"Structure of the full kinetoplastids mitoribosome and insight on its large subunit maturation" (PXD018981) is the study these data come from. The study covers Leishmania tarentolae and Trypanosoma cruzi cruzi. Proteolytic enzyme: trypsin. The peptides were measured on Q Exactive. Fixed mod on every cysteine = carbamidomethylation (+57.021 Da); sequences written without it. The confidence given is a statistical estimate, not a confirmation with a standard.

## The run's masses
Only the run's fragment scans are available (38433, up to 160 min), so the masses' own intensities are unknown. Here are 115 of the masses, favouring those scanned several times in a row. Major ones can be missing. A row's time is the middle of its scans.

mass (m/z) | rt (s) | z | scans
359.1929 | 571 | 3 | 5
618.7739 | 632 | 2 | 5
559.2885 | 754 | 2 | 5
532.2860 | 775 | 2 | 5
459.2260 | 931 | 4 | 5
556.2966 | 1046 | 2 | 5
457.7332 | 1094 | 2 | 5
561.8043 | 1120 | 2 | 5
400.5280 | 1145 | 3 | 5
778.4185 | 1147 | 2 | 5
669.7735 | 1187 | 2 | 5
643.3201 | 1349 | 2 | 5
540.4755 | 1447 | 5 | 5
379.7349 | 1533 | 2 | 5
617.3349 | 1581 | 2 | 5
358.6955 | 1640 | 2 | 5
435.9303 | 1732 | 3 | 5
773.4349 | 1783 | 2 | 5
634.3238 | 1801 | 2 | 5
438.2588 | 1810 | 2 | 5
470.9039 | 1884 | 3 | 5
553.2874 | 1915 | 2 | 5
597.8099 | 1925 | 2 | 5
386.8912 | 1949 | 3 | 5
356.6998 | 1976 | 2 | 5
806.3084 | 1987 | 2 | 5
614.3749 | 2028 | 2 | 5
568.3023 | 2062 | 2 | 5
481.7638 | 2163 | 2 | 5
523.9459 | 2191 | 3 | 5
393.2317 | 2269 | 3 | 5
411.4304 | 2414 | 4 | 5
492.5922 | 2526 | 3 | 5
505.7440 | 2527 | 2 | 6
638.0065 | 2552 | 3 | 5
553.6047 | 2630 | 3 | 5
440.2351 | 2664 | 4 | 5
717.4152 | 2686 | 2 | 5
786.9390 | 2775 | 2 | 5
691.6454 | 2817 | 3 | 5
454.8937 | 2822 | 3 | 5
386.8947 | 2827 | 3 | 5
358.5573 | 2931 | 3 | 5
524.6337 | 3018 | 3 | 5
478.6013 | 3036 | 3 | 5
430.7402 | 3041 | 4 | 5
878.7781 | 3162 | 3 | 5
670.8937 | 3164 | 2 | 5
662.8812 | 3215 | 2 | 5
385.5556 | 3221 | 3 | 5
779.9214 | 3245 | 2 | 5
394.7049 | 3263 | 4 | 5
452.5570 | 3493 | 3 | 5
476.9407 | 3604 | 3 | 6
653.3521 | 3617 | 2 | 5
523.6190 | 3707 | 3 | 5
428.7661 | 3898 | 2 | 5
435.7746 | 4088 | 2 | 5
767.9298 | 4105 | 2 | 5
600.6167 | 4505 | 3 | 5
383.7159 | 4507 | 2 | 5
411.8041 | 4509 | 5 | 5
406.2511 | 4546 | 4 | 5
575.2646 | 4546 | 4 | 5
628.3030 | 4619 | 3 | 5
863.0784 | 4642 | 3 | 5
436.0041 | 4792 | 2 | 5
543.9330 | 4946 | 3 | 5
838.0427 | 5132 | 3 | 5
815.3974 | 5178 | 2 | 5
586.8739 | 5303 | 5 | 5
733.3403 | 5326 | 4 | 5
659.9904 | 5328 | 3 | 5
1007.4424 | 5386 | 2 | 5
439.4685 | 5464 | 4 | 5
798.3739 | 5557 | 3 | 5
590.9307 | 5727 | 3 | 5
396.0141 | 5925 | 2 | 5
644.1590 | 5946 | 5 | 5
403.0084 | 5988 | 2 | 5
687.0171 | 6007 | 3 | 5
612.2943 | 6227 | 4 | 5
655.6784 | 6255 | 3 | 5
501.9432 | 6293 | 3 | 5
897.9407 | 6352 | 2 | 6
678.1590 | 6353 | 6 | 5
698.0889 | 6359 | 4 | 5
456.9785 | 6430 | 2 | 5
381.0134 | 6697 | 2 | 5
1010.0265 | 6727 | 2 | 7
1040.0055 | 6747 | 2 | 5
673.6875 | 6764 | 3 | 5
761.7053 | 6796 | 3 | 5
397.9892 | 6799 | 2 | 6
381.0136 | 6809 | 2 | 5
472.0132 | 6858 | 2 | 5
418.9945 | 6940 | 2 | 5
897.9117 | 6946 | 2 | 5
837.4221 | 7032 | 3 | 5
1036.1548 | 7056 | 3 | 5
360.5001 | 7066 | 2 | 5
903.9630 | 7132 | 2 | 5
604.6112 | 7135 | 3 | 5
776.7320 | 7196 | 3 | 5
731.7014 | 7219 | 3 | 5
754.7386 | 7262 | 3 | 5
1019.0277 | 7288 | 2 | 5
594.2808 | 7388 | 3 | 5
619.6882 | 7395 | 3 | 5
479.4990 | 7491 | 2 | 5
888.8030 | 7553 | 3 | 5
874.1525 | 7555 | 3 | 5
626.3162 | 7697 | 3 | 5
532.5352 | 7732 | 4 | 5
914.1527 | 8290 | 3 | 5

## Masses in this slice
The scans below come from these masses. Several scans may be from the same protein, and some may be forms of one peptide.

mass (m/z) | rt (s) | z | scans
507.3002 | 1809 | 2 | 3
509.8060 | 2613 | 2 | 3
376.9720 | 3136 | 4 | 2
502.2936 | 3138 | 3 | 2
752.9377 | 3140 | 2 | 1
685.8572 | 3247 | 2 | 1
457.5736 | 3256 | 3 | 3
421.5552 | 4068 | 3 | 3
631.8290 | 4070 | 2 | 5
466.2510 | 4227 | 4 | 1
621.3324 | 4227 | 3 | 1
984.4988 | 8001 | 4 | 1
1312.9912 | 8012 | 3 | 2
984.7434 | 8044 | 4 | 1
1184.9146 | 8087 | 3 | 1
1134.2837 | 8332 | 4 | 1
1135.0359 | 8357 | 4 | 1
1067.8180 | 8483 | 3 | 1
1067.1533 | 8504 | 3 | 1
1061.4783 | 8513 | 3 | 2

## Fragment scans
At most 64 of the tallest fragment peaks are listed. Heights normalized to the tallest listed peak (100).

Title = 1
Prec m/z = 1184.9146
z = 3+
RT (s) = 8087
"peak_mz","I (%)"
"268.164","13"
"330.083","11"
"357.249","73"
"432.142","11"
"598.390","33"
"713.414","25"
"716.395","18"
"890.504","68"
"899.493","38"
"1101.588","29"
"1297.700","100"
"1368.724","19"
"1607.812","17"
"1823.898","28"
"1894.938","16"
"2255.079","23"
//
Ion assignments: y3 at 357.25 | y6 at 598.39 | y7 at 713.41 | y8 at 899.49 | y10 at 1101.59 | y12 at 1297.70 | y13 at 1368.72 | b8 at 890.50 | b14 at 1607.81 | b16 at 1823.90 | b17 at 1894.94 | b20 at 2255.08 | b7-H2O at 716.40 | internal APV at 268.16
Best candidate: SLASLYVRPPVTCYTDACEAPVAMWN(deam)GAIPLK via the M+1 peak
How sure: 90%
Source protein: Small ribosomal subunit protein mS29 (C3747_202g20, A0A2V2VYK7, Trypanosoma cruzi)

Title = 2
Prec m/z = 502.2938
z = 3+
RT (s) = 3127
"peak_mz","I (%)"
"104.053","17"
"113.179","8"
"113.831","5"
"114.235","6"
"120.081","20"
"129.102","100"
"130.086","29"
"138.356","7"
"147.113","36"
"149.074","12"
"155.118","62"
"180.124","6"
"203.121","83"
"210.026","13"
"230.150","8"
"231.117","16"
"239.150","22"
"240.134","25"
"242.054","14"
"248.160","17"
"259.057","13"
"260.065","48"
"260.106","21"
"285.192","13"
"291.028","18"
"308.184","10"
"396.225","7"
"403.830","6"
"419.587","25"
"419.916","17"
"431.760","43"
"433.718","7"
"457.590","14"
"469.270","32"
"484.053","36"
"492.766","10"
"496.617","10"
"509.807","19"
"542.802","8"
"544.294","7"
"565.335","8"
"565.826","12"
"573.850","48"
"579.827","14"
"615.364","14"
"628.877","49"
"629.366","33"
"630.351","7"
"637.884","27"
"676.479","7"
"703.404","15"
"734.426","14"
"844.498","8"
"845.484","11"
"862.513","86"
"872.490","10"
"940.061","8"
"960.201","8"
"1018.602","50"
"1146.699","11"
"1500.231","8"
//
Ion assignments: y1 at 147.11 | y2 at 248.16 | y7 at 862.51 | y7^2+ at 431.76 | y9 at 1018.60 | y9^2+ at 509.81 | y10 at 1146.70 | y10^2+ at 573.85 | y11^2+ at 637.88 | y12^2+ at 703.40 | y12^3+ at 469.27 | b2 at 231.12 | b5 at 544.29 | b10^2+ at 579.83 | b11^2+ at 629.37 | y1-H2O at 129.10 | y1-NH3 at 130.09 | y2-H2O at 230.15 | y7-H2O at 844.50 | y7-NH3 at 845.48 | y10-NH3^2+ at 565.34 | y11-H2O^2+ at 628.88 | a2 at 203.12 | prec-NH3^3+ at 496.62 | internal MQ at 260.11 | internal KGV at 285.19 | internal PVRYV at 615.36 | imm M at 104.05
Best candidate: VMQKGVPVRYVTK
How sure: 99%
Source protein: Small ribosomal subunit protein mS29 (C3747_202g20, A0A2V2VYK7, Trypanosoma cruzi)

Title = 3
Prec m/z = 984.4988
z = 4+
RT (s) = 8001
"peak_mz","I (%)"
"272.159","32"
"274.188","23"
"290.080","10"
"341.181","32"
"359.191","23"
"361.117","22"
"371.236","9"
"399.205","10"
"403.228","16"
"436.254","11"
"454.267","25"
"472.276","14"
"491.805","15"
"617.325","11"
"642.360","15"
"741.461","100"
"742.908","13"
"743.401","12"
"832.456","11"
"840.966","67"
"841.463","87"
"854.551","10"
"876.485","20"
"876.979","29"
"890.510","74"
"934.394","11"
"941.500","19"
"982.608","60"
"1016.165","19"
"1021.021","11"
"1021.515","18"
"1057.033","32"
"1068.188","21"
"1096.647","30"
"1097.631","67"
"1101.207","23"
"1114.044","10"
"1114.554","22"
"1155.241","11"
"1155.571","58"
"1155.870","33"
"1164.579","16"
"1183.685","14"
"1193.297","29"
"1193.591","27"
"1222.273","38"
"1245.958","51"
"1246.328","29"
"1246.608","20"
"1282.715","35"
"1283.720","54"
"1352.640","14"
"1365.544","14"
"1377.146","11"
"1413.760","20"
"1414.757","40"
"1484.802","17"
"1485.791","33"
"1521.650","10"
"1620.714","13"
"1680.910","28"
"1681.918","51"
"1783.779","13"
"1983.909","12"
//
Ion assignments: y2 at 274.19 | y3 at 403.23 | y6 at 741.46 | y6^2+ at 371.24 | y7 at 854.55 | y9 at 982.61 | y9^2+ at 491.81 | y10 at 1096.65 | y11 at 1282.72 | y12 at 1413.76 | y13 at 1484.80 | y13^2+ at 742.91 | y15 at 1680.91 | y15^2+ at 840.97 | y16^2+ at 876.49 | y18^2+ at 1021.02 | y20^2+ at 1114.04 | y21^2+ at 1164.58 | y30^3+ at 1155.24 | b3 at 272.16 | b4 at 359.19 | b5 at 472.28 | b8 at 890.51 | b11 at 1183.69 | y15-NH3^2+ at 832.46 | y21-H2O^2+ at 1155.57 | b4-H2O at 341.18 | b5-H2O at 454.27 | b6-H2O at 617.33 | internal CE at 290.08 | internal ACE at 361.12 | internal PVAM at 399.21 | y15^2+ isotope at 841.46 | y16^2+ isotope at 876.98 | y18^2+ isotope at 1021.52 | y20^2+ isotope at 1114.55 | y11 isotope at 1283.72 | y15 isotope at 1681.92
Best candidate: SLASLYVRPPVTCYTDACEAPVAMWNGAIPLKEVR
How sure: 99%
Source protein: Small ribosomal subunit protein mS29 (C3747_202g20, A0A2V2VYK7, Trypanosoma cruzi)

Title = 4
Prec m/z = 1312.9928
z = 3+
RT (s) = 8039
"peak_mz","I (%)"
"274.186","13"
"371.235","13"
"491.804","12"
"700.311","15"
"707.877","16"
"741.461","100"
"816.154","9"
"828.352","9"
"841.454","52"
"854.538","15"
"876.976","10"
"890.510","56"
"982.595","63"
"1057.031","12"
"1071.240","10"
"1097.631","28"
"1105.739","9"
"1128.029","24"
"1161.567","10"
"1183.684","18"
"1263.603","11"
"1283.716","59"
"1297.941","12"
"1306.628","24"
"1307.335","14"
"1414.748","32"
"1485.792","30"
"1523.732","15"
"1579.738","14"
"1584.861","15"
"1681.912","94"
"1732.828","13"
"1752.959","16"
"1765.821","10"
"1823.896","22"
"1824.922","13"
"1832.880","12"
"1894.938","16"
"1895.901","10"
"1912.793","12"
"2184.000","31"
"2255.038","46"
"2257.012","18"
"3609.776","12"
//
Ion assignments: y2 at 274.19 | y6 at 741.46 | y6^2+ at 371.24 | y7 at 854.54 | y9 at 982.60 | y9^2+ at 491.80 | y10 at 1097.63 | y11 at 1283.72 | y12 at 1414.75 | y12^2+ at 707.88 | y13 at 1485.79 | y14 at 1584.86 | y15 at 1681.91 | y15^2+ at 841.45 | y16 at 1752.96 | y16^2+ at 876.98 | y19^2+ at 1057.03 | y27^2+ at 1523.73 | y30^2+ at 1732.83 | y32^2+ at 1832.88 | b8 at 890.51 | b11 at 1183.68 | b16 at 1823.90 | b17 at 1894.94 | b19 at 2184.00 | b20 at 2255.04 | b20^2+ at 1128.03 | prec-H2O^3+ at 1306.63 | internal PVAMWN(deam) at 700.31
Best candidate: SLASLYVRPPVTCYTDACEAPVAMWN(deam)GAIPLKEVR via the M+1 peak
How sure: 90%
Source protein: Small ribosomal subunit protein mS29 (C3747_202g20, A0A2V2VYK7, Trypanosoma cruzi)

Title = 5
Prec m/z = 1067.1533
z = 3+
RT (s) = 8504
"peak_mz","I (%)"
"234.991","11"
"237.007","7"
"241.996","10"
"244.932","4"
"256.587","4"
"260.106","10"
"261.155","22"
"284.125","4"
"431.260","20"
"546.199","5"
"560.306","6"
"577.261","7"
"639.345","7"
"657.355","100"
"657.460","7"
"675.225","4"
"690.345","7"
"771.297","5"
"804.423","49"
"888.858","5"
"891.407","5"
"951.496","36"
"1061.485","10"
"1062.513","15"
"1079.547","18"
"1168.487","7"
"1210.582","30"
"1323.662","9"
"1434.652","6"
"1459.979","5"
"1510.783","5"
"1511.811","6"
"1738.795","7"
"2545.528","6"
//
Ion assignments: y3 at 261.16 | y5 at 431.26 | y6 at 560.31 | y7 at 657.36 | y8 at 804.42 | y9 at 951.50 | y10 at 1079.55 | y11 at 1210.58 | y12 at 1323.66 | y16 at 1738.80 | b5 at 577.26 | b6 at 690.35 | b8 at 891.41 | y7-H2O at 639.35 | y10-NH3 at 1062.51 | internal CV at 260.11 | internal PEG at 284.13
Best candidate: LSFNDINSM(ox)YCVGNDELMQFFPEGLGGK via the M+1 peak
How sure: 90%
Source protein: Small ribosomal subunit protein mS29 (C3747_202g20, A0A2V2VYK7, Trypanosoma cruzi)

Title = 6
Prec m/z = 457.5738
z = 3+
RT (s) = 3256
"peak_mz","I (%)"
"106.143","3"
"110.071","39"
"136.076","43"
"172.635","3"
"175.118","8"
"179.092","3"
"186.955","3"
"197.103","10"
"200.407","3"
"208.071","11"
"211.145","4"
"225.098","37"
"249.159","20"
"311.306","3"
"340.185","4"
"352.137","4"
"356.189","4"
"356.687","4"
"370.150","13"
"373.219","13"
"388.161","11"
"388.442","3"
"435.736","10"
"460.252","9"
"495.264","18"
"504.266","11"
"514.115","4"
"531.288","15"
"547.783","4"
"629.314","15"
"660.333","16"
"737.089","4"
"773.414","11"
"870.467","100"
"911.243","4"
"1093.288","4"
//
Ion assignments: y1 at 175.12 | y3 at 373.22 | y4 at 460.25 | y5 at 531.29 | y6 at 660.33 | y7 at 773.41 | y8 at 870.47 | y8^2+ at 435.74 | y9^2+ at 504.27 | y10^2+ at 547.78 | y11^2+ at 629.31 | y9-H2O^2+ at 495.26 | a2 at 249.16 | internal SH-CO at 197.10 | internal PL at 211.15 | internal SH at 225.10 | internal PLE at 340.19 | internal YSH-H2O at 370.15 | internal YSH at 388.16 | imm H at 110.07 | imm Y at 136.08
Best candidate: LYSHPLEASPTR
How sure: 99%
Source protein: Small ribosomal subunit protein mS29 (C3747_202g20, A0A2V2VYK7, Trypanosoma cruzi)

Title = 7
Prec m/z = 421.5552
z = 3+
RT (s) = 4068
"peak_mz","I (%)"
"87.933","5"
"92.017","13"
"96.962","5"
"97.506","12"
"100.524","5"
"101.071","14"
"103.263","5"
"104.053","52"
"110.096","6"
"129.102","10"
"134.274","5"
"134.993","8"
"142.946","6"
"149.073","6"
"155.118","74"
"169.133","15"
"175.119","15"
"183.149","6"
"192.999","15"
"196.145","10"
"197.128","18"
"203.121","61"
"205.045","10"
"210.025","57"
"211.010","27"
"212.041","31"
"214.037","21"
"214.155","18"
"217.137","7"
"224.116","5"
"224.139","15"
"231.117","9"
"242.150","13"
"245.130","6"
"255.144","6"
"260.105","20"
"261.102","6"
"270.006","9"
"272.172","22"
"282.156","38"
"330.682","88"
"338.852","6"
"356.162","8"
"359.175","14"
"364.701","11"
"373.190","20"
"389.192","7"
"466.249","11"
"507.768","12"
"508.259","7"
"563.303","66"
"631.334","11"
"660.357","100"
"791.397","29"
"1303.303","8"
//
Ion assignments: y1 at 175.12 | y2 at 272.17 | y4 at 466.25 | y5 at 563.30 | y5^2+ at 282.16 | y6 at 660.36 | y6^2+ at 330.68 | y7 at 791.40 | b2 at 231.12 | b3 at 359.18 | y2-NH3 at 255.14 | y9-NH3^2+ at 508.26 | a2 at 203.12 | internal QL-CO at 214.16 | internal LM-CO at 217.14 | internal QL at 242.15 | internal LM at 245.13 | internal MQ at 260.11 | internal MQL at 373.19 | internal PPGH at 389.19 | imm Q at 101.07 | imm M at 104.05
Best candidate: VMQLMPPGHPR
How sure: 99%
Source protein: Small ribosomal subunit protein mS29 (C3747_202g20, A0A2V2VYK7, Trypanosoma cruzi)

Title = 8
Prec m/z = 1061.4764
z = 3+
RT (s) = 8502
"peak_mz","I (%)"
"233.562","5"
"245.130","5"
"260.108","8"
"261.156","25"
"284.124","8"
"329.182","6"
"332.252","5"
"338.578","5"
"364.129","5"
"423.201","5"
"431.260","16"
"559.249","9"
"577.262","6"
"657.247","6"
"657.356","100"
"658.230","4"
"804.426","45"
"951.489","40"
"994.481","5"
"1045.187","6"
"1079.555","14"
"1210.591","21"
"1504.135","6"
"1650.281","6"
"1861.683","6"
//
Ion assignments: y3 at 261.16 | y5 at 431.26 | y7 at 657.36 | y7^2+ at 329.18 | y8 at 804.43 | y9 at 951.49 | y10 at 1079.56 | y11 at 1210.59 | b5 at 577.26 | b5-H2O at 559.25 | internal LM at 245.13 | internal CV at 260.11 | internal PEG at 284.12 | internal QFF at 423.20
Best candidate: LSFNDINSMYCVGNDELMQFFPEGLGGK
How sure: 90%
Source protein: Small ribosomal subunit protein mS29 (C3747_202g20, A0A2V2VYK7, Trypanosoma cruzi)

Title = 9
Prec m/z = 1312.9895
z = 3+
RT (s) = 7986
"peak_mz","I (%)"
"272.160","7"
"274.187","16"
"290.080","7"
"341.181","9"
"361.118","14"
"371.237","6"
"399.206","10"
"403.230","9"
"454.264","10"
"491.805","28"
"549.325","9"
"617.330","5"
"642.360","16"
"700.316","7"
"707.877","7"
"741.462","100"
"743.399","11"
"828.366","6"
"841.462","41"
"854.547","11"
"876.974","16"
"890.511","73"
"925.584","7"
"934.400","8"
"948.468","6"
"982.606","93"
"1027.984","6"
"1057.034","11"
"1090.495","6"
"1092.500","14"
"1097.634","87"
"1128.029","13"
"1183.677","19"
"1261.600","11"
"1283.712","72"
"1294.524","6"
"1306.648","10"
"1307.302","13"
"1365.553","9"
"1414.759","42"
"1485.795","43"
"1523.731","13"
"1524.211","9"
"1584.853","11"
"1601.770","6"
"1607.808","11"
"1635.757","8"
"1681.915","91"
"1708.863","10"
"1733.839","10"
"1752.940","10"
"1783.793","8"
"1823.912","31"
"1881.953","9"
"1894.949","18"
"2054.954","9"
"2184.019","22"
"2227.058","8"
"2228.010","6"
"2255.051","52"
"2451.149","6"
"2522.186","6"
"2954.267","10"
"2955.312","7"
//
Ion assignments: y2 at 274.19 | y3 at 403.23 | y6 at 741.46 | y6^2+ at 371.24 | y7 at 854.55 | y8 at 925.58 | y9 at 982.61 | y9^2+ at 491.81 | y10 at 1097.63 | y10^2+ at 549.33 | y11 at 1283.71 | y11^2+ at 642.36 | y12 at 1414.76 | y12^2+ at 707.88 | y13 at 1485.80 | y13^2+ at 743.40 | y14 at 1584.85 | y15 at 1681.92 | y15^2+ at 841.46 | y16 at 1752.94 | y16^2+ at 876.97 | y17 at 1881.95 | y19^2+ at 1057.03 | y27^2+ at 1523.73 | y28^2+ at 1601.77 | b3 at 272.16 | b8 at 890.51 | b11 at 1183.68 | b14 at 1607.81 | b15 at 1708.86 | b16 at 1823.91 | b17 at 1894.95 | b18 at 2054.95 | b18^2+ at 1027.98 | b19 at 2184.02 | b19^2+ at 1092.50 | b20 at 2255.05 | b20^2+ at 1128.03 | b22 at 2451.15 | b23 at 2522.19 | b23^2+ at 1261.60 | b4-H2O at 341.18 | b5-H2O at 454.26 | b6-H2O at 617.33 | a20 at 2227.06 | prec-H2O^3+ at 1306.65 | internal CE at 290.08 | internal ACE at 361.12 | internal PVAM at 399.21 | internal PVAMWN(deam) at 700.32
Best candidate: SLASLYVRPPVTCYTDACEAPVAMWN(deam)GAIPLKEVR via the M+1 peak
How sure: 90%
Source protein: Small ribosomal subunit protein mS29 (C3747_202g20, A0A2V2VYK7, Trypanosoma cruzi)

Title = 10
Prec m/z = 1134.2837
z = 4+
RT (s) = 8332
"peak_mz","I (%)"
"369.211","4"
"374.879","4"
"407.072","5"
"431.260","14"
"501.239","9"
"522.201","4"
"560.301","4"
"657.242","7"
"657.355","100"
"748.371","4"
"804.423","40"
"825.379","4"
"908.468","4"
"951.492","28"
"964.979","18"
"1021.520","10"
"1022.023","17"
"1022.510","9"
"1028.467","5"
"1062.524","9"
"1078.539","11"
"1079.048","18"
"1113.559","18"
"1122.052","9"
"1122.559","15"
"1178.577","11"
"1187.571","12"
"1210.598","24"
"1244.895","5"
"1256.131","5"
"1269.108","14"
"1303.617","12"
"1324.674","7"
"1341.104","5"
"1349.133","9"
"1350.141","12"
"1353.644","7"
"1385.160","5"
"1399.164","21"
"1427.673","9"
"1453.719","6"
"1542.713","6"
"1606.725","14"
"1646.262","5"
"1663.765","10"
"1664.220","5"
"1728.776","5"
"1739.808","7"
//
Against scan 8, this peptide measures about 1351.70 Da heavier. Recurring here: that scan's y5, y7, y8, y9 and y11.
Ion assignments: y5 at 431.26 | y6 at 560.30 | y7 at 657.36 | y8 at 804.42 | y9 at 951.49 | y11 at 1210.60 | b4 at 501.24 | b17^2+ at 964.98 | b18^2+ at 1021.52 | b19^2+ at 1078.54 | b20^2+ at 1122.05 | b20^3+ at 748.37 | b21^2+ at 1187.57 | b22^2+ at 1269.11 | b23^2+ at 1349.13 | y10-NH3 at 1062.52 | y15-H2O at 1663.77 | b11-H2O at 1178.58 | b18^2+ isotope at 1022.02 | b19^2+ isotope at 1079.05 | b20^2+ isotope at 1122.56
Best candidate: LYSHPLEASPTRLSFNDINSMYCVGNDELMQFFPEGLGGK
How sure: 90%
Source protein: Small ribosomal subunit protein mS29 (C3747_202g20, A0A2V2VYK7, Trypanosoma cruzi)

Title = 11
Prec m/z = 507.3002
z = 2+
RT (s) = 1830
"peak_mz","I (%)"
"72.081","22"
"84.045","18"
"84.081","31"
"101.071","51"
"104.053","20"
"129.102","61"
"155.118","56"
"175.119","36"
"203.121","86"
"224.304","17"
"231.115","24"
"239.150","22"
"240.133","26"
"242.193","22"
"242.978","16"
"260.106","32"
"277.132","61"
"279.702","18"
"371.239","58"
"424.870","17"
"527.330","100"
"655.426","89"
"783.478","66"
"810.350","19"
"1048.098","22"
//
Relative to scan 2, this peptide measures about 491.27 Da lighter. The peaks in common include that scan's b2. Shifted by that mass: that scan's y7 to 371.24 (y3 here), y9 to 527.33 (y5 here), y10 to 655.43 (y6 here).
Ion assignments: y1 at 175.12 | y3 at 371.24 | y5 at 527.33 | y6 at 655.43 | y7 at 783.48 | b2 at 231.12 | a2 at 203.12 | internal MQ at 260.11 | imm V at 72.08 | imm Q-NH3 at 84.05 | imm K-NH3 at 84.08 | imm Q at 101.07 | imm M at 104.05
Best candidate: VMQKGVPVR
How sure: 99%
Source protein: Small ribosomal subunit protein mS29 (C3747_202g20, A0A2V2VYK7, Trypanosoma cruzi)

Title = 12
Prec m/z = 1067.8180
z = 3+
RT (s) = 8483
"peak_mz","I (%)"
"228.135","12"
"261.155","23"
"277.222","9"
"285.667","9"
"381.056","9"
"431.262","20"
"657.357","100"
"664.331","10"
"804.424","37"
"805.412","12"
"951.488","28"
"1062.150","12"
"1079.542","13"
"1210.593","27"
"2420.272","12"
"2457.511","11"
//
Ion assignments: y3 at 261.16 | y5 at 431.26 | y7 at 657.36 | y8 at 804.42 | y9 at 951.49 | y10 at 1079.54 | y11 at 1210.59 | internal IN at 228.14
Best candidate: LSFNDINSM(ox)YCVGNDELMQFFPEGLGGK via the M+3 peak
How sure: 85%
Source protein: Small ribosomal subunit protein mS29 (C3747_202g20, A0A2V2VYK7, Trypanosoma cruzi)

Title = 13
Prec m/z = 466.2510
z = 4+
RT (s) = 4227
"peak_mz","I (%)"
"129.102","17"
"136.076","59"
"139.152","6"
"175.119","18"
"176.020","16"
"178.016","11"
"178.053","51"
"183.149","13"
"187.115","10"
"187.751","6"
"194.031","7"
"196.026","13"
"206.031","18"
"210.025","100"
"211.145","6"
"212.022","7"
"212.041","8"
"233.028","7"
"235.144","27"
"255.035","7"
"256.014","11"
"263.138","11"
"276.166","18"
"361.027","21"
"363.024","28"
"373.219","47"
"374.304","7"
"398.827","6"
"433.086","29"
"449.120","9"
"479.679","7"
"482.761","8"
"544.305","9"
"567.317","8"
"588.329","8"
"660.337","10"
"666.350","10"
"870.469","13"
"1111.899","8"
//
Relative to scan 6, this peptide measures about 491.28 Da heavier. Recurring here: that scan's y1, y3, y6 and y8.
Ion assignments: y1 at 175.12 | y2 at 276.17 | y3 at 373.22 | y3^2+ at 187.12 | y6 at 660.34 | y8 at 870.47 | b2 at 263.14 | b11^2+ at 666.35 | a2 at 235.14 | imm Y at 136.08
Best candidate: YVTKLYSHPLEASPTR
How sure: 90%
Source protein: Small ribosomal subunit protein mS29 (C3747_202g20, A0A2V2VYK7, Trypanosoma cruzi)

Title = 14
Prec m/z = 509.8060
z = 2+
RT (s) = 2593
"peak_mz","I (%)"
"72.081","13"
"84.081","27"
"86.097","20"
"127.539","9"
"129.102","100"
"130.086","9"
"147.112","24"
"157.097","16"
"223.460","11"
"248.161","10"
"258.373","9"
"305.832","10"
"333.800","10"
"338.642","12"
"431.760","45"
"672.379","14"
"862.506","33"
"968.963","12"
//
Against scan 2, the neutral mass is about 486.26 Da lighter. Recurring here: that scan's y1, y2, y7 and y7^2+.
Ion assignments: y1 at 147.11 | y2 at 248.16 | y7 at 862.51 | y7^2+ at 431.76 | b2 at 157.10 | b6 at 672.38 | y1-NH3 at 130.09 | a2 at 129.10 | imm V at 72.08 | imm K-NH3 at 84.08
Best candidate: GVPVRYVTK
How sure: 85%
Source protein: Small ribosomal subunit protein mS29 (C3747_202g20, A0A2V2VYK7, Trypanosoma cruzi)

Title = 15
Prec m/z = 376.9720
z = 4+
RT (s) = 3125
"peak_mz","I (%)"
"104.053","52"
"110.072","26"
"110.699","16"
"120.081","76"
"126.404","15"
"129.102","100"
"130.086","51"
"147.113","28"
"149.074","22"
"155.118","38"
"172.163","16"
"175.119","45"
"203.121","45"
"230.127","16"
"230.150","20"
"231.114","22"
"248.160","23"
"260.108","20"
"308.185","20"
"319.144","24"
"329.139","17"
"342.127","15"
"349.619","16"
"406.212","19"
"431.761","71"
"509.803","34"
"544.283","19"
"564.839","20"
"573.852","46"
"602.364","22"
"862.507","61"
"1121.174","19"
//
Same neutral mass as scan 2, at another charge and at about the same time. The peaks in common include that scan's b2, b5, y1, y2, y7, y7^2+, y9^2+ and y10^2+.
Ion assignments: y1 at 147.11 | y2 at 248.16 | y7 at 862.51 | y7^2+ at 431.76 | y9^2+ at 509.80 | y10^2+ at 573.85 | b2 at 231.11 | b5 at 544.28 | y1-H2O at 129.10 | y1-NH3 at 130.09 | y2-H2O at 230.15 | y10-H2O^2+ at 564.84 | a2 at 203.12 | imm M at 104.05
Best candidate: VMQKGVPVRYVTK
How sure: 99%
Source protein: Small ribosomal subunit protein mS29 (C3747_202g20, A0A2V2VYK7, Trypanosoma cruzi)

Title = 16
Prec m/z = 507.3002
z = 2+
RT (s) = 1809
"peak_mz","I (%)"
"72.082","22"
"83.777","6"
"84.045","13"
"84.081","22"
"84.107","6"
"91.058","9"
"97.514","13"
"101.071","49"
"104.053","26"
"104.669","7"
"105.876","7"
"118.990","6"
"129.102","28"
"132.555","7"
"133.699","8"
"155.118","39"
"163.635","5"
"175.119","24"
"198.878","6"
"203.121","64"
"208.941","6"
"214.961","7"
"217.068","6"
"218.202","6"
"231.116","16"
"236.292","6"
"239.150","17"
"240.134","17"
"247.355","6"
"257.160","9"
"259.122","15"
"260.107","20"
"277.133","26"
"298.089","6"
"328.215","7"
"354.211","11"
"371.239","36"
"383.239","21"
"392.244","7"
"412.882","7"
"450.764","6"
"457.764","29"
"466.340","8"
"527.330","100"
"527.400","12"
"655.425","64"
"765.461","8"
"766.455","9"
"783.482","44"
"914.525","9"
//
Same precursor as scan 11 and at about the same time. Shared peaks include scan 11's b2, y1, y3, y5, y6 and y7.
Ion assignments: y1 at 175.12 | y3 at 371.24 | y5 at 527.33 | y6 at 655.43 | y6^2+ at 328.22 | y7 at 783.48 | y7^2+ at 392.24 | y8 at 914.53 | y8^2+ at 457.76 | b2 at 231.12 | y2-NH3 at 257.16 | y3-NH3 at 354.21 | y7-NH3 at 766.46 | a2 at 203.12 | internal MQ at 260.11 | imm V at 72.08 | imm Q-NH3 at 84.05 | imm K-NH3 at 84.08 | imm Q at 101.07 | imm M at 104.05
Best candidate: VMQKGVPVR
How sure: 99%
Source protein: Small ribosomal subunit protein mS29 (C3747_202g20, A0A2V2VYK7, Trypanosoma cruzi)

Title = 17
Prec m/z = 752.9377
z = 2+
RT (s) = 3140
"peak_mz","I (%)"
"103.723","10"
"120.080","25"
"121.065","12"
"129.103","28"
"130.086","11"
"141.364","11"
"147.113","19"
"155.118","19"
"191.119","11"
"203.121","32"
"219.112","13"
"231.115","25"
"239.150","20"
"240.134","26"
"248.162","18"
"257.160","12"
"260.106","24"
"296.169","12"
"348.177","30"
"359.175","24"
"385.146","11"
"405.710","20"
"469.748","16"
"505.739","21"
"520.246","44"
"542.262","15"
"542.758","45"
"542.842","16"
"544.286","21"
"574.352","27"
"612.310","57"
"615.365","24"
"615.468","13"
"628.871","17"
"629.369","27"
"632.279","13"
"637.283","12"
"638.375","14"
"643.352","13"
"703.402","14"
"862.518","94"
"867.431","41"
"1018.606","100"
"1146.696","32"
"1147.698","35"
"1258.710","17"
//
The same neutral mass as scan 2, in a different charge state and at about the same time. Recurring here: that scan's b5, b11^2+, y1, y2, y7, y9, y10 and y12^2+.
Ion assignments: y1 at 147.11 | y2 at 248.16 | y7 at 862.52 | y9 at 1018.61 | y10 at 1146.70 | y12^2+ at 703.40 | b2 at 231.12 | b3 at 359.18 | b5 at 544.29 | b6 at 643.35 | b11^2+ at 629.37 | y1-H2O at 129.10 | y1-NH3 at 130.09 | y11-H2O^2+ at 628.87 | a2 at 203.12 | a6 at 615.37 | y10 isotope at 1147.70
Best candidate: VMQKGVPVRYVTK
How sure: 99%
Source protein: Small ribosomal subunit protein mS29 (C3747_202g20, A0A2V2VYK7, Trypanosoma cruzi)

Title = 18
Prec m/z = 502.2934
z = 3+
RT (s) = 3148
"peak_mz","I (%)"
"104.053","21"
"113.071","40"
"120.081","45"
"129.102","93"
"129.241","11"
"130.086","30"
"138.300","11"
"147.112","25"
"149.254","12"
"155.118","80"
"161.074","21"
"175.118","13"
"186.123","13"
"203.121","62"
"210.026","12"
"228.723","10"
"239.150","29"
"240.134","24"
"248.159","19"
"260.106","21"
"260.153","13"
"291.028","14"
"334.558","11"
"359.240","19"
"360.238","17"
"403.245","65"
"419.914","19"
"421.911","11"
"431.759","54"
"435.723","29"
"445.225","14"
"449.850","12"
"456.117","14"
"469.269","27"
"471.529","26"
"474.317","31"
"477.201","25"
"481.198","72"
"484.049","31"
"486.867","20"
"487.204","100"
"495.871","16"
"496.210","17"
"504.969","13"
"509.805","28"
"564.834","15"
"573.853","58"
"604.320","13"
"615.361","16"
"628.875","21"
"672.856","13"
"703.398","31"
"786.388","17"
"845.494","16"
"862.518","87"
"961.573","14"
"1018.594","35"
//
Same neutral mass as scan 15, at another charge and at about the same time. Shared peaks include that scan's y1, y2, y7, y7^2+, y9^2+ and y10^2+.
Ion assignments: y1 at 147.11 | y2 at 248.16 | y7 at 862.52 | y7^2+ at 431.76 | y8 at 961.57 | y9 at 1018.59 | y9^2+ at 509.81 | y10^2+ at 573.85 | y12^2+ at 703.40 | y12^3+ at 469.27 | y1-H2O at 129.10 | y1-NH3 at 130.09 | y7-NH3 at 845.49 | y11-H2O^2+ at 628.88 | a2 at 203.12 | internal PVRYV at 615.36 | imm M at 104.05
Best candidate: VMQKGVPVRYVTK
How sure: 99%
Source protein: Small ribosomal subunit protein mS29 (C3747_202g20, A0A2V2VYK7, Trypanosoma cruzi)

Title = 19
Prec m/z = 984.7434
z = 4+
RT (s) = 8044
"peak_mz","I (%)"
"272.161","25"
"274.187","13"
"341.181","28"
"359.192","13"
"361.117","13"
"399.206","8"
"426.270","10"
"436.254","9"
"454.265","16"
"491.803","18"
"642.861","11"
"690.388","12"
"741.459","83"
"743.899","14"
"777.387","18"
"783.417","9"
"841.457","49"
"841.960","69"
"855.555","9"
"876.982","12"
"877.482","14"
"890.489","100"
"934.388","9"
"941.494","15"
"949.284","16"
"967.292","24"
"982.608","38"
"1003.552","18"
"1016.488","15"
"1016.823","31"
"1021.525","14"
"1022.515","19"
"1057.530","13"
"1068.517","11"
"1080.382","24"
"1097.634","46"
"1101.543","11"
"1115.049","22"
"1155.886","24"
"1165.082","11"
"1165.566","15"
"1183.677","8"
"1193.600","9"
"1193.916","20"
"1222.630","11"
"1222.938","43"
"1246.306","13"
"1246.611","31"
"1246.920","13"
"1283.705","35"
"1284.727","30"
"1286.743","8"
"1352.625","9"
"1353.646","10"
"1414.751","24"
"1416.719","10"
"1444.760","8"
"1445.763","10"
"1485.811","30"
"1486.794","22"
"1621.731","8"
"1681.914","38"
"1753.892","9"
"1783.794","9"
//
Against scan 3, this peptide measures about 0.98 Da heavier. The peaks in common include that scan's b3, b4, b11, y2, y6, y9 and y9^2+. Moved by the same mass: scan 3's y10 to 1097.63, y11 to 1283.71, y12 to 1414.75, y13 to 1485.81, y15 to 1681.91.
Ion assignments: y2 at 274.19 | y6 at 741.46 | y9 at 982.61 | y9^2+ at 491.80 | y10 at 1097.63 | y11 at 1283.71 | y12 at 1414.75 | y13 at 1485.81 | y15 at 1681.91 | y15^2+ at 841.46 | y16^2+ at 876.98 | y17^2+ at 941.49 | y18^2+ at 1021.53 | y21^2+ at 1165.08 | y22^2+ at 1246.61 | b3 at 272.16 | b4 at 359.19 | b11 at 1183.68 | b12 at 1284.73 | b12^2+ at 642.86 | b13 at 1444.76 | b4-H2O at 341.18 | b5-H2O at 454.27 | internal ACE at 361.12 | internal PVAM at 399.21 | y15^2+ isotope at 841.96 | y16^2+ isotope at 877.48 | b13 isotope at 1445.76
Best candidate: SLASLYVRPPVTCYTDACEAPVAMWN(deam)GAIPLKEVR
How sure: 99%
Source protein: Small ribosomal subunit protein mS29 (C3747_202g20, A0A2V2VYK7, Trypanosoma cruzi)

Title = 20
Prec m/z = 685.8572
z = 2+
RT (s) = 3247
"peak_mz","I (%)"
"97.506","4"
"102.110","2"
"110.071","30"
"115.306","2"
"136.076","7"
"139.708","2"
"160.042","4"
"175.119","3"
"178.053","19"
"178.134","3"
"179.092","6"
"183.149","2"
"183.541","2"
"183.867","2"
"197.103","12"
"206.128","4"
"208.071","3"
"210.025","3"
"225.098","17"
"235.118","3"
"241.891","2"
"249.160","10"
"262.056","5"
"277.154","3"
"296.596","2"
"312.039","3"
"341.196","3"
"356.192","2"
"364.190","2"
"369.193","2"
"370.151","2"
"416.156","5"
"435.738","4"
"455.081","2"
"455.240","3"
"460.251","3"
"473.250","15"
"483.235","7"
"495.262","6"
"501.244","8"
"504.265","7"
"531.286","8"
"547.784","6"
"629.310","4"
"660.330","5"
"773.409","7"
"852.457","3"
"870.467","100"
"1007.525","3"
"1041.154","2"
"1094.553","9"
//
The same neutral mass as scan 6, at another charge and at about the same time. Recurring here: that scan's y5, y6, y7, y8, y8^2+, y9^2+, y10^2+ and y11^2+.
Ion assignments: y1 at 175.12 | y4 at 460.25 | y5 at 531.29 | y6 at 660.33 | y7 at 773.41 | y8 at 870.47 | y8^2+ at 435.74 | y9 at 1007.53 | y9^2+ at 504.27 | y10 at 1094.55 | y10^2+ at 547.78 | y11^2+ at 629.31 | b2 at 277.15 | b3 at 364.19 | b4 at 501.24 | b6^2+ at 356.19 | y8-H2O at 852.46 | y9-H2O^2+ at 495.26 | b4-H2O at 483.24 | a2 at 249.16 | a4 at 473.25 | internal SH-CO at 197.10 | internal SH at 225.10 | internal HP at 235.12 | imm H at 110.07 | imm Y at 136.08
Best candidate: LYSHPLEASPTR
How sure: 99%
Source protein: Small ribosomal subunit protein mS29 (C3747_202g20, A0A2V2VYK7, Trypanosoma cruzi)

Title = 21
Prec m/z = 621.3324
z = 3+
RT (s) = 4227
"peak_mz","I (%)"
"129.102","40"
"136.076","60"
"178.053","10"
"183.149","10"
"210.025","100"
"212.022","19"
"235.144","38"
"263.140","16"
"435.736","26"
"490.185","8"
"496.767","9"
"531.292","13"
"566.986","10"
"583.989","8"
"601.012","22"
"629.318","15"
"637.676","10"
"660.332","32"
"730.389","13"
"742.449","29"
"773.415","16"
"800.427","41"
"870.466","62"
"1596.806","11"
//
The same neutral mass as scan 13, in a different charge state and at about the same time. Recurring here: scan 13's b2, y6 and y8.
Ion assignments: y5 at 531.29 | y6 at 660.33 | y7 at 773.42 | y8 at 870.47 | y8^2+ at 435.74 | y11^2+ at 629.32 | y14^2+ at 800.43 | b2 at 263.14 | b8^2+ at 496.77 | a2 at 235.14 | imm Y at 136.08
Best candidate: YVTKLYSHPLEASPTR
How sure: 90%
Source protein: Small ribosomal subunit protein mS29 (C3747_202g20, A0A2V2VYK7, Trypanosoma cruzi)

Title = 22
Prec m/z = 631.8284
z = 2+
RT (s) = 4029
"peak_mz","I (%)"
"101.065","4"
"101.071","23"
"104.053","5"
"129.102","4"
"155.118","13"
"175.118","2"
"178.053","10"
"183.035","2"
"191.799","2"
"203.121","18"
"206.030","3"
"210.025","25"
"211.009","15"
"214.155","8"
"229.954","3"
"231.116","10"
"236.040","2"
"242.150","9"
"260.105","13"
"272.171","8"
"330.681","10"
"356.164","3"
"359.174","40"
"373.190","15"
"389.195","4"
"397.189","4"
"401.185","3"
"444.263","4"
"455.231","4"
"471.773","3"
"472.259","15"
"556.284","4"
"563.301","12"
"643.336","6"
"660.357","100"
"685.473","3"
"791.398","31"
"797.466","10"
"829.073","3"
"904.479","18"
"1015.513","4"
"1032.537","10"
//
The same neutral mass as scan 7, in a different charge state. Shared peaks include scan 7's b2, b3, y1, y2, y5, y6, y6^2+ and y7.
Ion assignments: y1 at 175.12 | y2 at 272.17 | y5 at 563.30 | y6 at 660.36 | y6^2+ at 330.68 | y7 at 791.40 | y8 at 904.48 | y9 at 1032.54 | b2 at 231.12 | b3 at 359.17 | b4 at 472.26 | y6-NH3 at 643.34 | y9-NH3 at 1015.51 | b4-NH3 at 455.23 | a2 at 203.12 | a4 at 444.26 | internal QL-CO at 214.16 | internal QL at 242.15 | internal MQ at 260.11 | internal MQL at 373.19 | internal PPGH at 389.20 | imm Q at 101.07 | imm M at 104.05
Best candidate: VMQLMPPGHPR
How sure: 99%
Source protein: Small ribosomal subunit protein mS29 (C3747_202g20, A0A2V2VYK7, Trypanosoma cruzi)

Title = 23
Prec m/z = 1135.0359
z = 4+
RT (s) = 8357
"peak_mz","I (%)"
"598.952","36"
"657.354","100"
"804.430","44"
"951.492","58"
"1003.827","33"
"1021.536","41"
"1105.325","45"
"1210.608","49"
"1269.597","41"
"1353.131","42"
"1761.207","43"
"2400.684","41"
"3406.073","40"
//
Ion assignments: y7 at 657.35 | y8 at 804.43 | y9 at 951.49 | y11 at 1210.61 | b18^2+ at 1021.54
Best candidate: LYSHPLEASPTRLSFNDINSMYCVGNDELMQFFPEGLGGK via the M+3 peak
How sure: 40%
Lower-ranked matches: LYSHPLEASPTRLSFNDIN(deam)SMYCVGNDELMQFFPEGLGGK via the M+2 peak - 10%; LYSHPLEASPTRLSFNDINSMYCVGN(deam)DELMQFFPEGLGGK via the M+2 peak - 5%
Source protein: Small ribosomal subunit protein mS29 (C3747_202g20, A0A2V2VYK7, Trypanosoma cruzi), if the peptide is right

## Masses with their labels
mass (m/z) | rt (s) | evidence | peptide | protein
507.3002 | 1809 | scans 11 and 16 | VMQKGVPVR | Small ribosomal subunit protein mS29 (A0A2V2VYK7)
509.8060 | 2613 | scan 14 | GVPVRYVTK | Small ribosomal subunit protein mS29 (A0A2V2VYK7)
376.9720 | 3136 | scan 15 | VMQKGVPVRYVTK | Small ribosomal subunit protein mS29 (A0A2V2VYK7)
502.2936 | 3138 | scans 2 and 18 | VMQKGVPVRYVTK | Small ribosomal subunit protein mS29 (A0A2V2VYK7)
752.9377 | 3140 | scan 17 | VMQKGVPVRYVTK | Small ribosomal subunit protein mS29 (A0A2V2VYK7)
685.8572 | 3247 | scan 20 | LYSHPLEASPTR | Small ribosomal subunit protein mS29 (A0A2V2VYK7)
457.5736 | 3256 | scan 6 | LYSHPLEASPTR | Small ribosomal subunit protein mS29 (A0A2V2VYK7)
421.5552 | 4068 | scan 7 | VMQLMPPGHPR | Small ribosomal subunit protein mS29 (A0A2V2VYK7)
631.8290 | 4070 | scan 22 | VMQLMPPGHPR | Small ribosomal subunit protein mS29 (A0A2V2VYK7)
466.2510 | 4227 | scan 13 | YVTKLYSHPLEASPTR | Small ribosomal subunit protein mS29 (A0A2V2VYK7)
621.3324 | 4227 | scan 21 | YVTKLYSHPLEASPTR | Small ribosomal subunit protein mS29 (A0A2V2VYK7)
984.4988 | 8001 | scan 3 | SLASLYVRPPVTCYTDACEAPVAMWNGAIPLKEVR | Small ribosomal subunit protein mS29 (A0A2V2VYK7)
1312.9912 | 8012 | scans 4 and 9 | SLASLYVRPPVTCYTDACEAPVAMWN(deam)GAIPLKEVR via the M+1 peak | Small ribosomal subunit protein mS29 (A0A2V2VYK7)
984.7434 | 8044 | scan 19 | SLASLYVRPPVTCYTDACEAPVAMWN(deam)GAIPLKEVR | Small ribosomal subunit protein mS29 (A0A2V2VYK7)
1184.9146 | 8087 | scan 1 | SLASLYVRPPVTCYTDACEAPVAMWN(deam)GAIPLK via the M+1 peak | Small ribosomal subunit protein mS29 (A0A2V2VYK7)
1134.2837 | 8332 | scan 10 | LYSHPLEASPTRLSFNDINSMYCVGNDELMQFFPEGLGGK | Small ribosomal subunit protein mS29 (A0A2V2VYK7)
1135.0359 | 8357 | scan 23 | LYSHPLEASPTRLSFNDINSMYCVGNDELMQFFPEGLGGK via the M+3 peak (only a guess) | Small ribosomal subunit protein mS29 (A0A2V2VYK7), if the peptide is right
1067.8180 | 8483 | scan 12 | LSFNDINSM(ox)YCVGNDELMQFFPEGLGGK via the M+3 peak | Small ribosomal subunit protein mS29 (A0A2V2VYK7)
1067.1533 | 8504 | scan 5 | LSFNDINSM(ox)YCVGNDELMQFFPEGLGGK via the M+1 peak | Small ribosomal subunit protein mS29 (A0A2V2VYK7)
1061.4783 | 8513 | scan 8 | LSFNDINSMYCVGNDELMQFFPEGLGGK | Small ribosomal subunit protein mS29 (A0A2V2VYK7)

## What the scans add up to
- Scans 1, 2, 3, 4, 5, 6, 7, 8, 9, 10, 11, 12, 13, 14, 15, 16, 17, 18, 19, 20, 21 and 22: 10 peptides of Small ribosomal subunit protein mS29 (C3747_202g20, A0A2V2VYK7, Trypanosoma cruzi). These scans cover residues 9-107 of its 500 residues. Scan 23 may belong here too.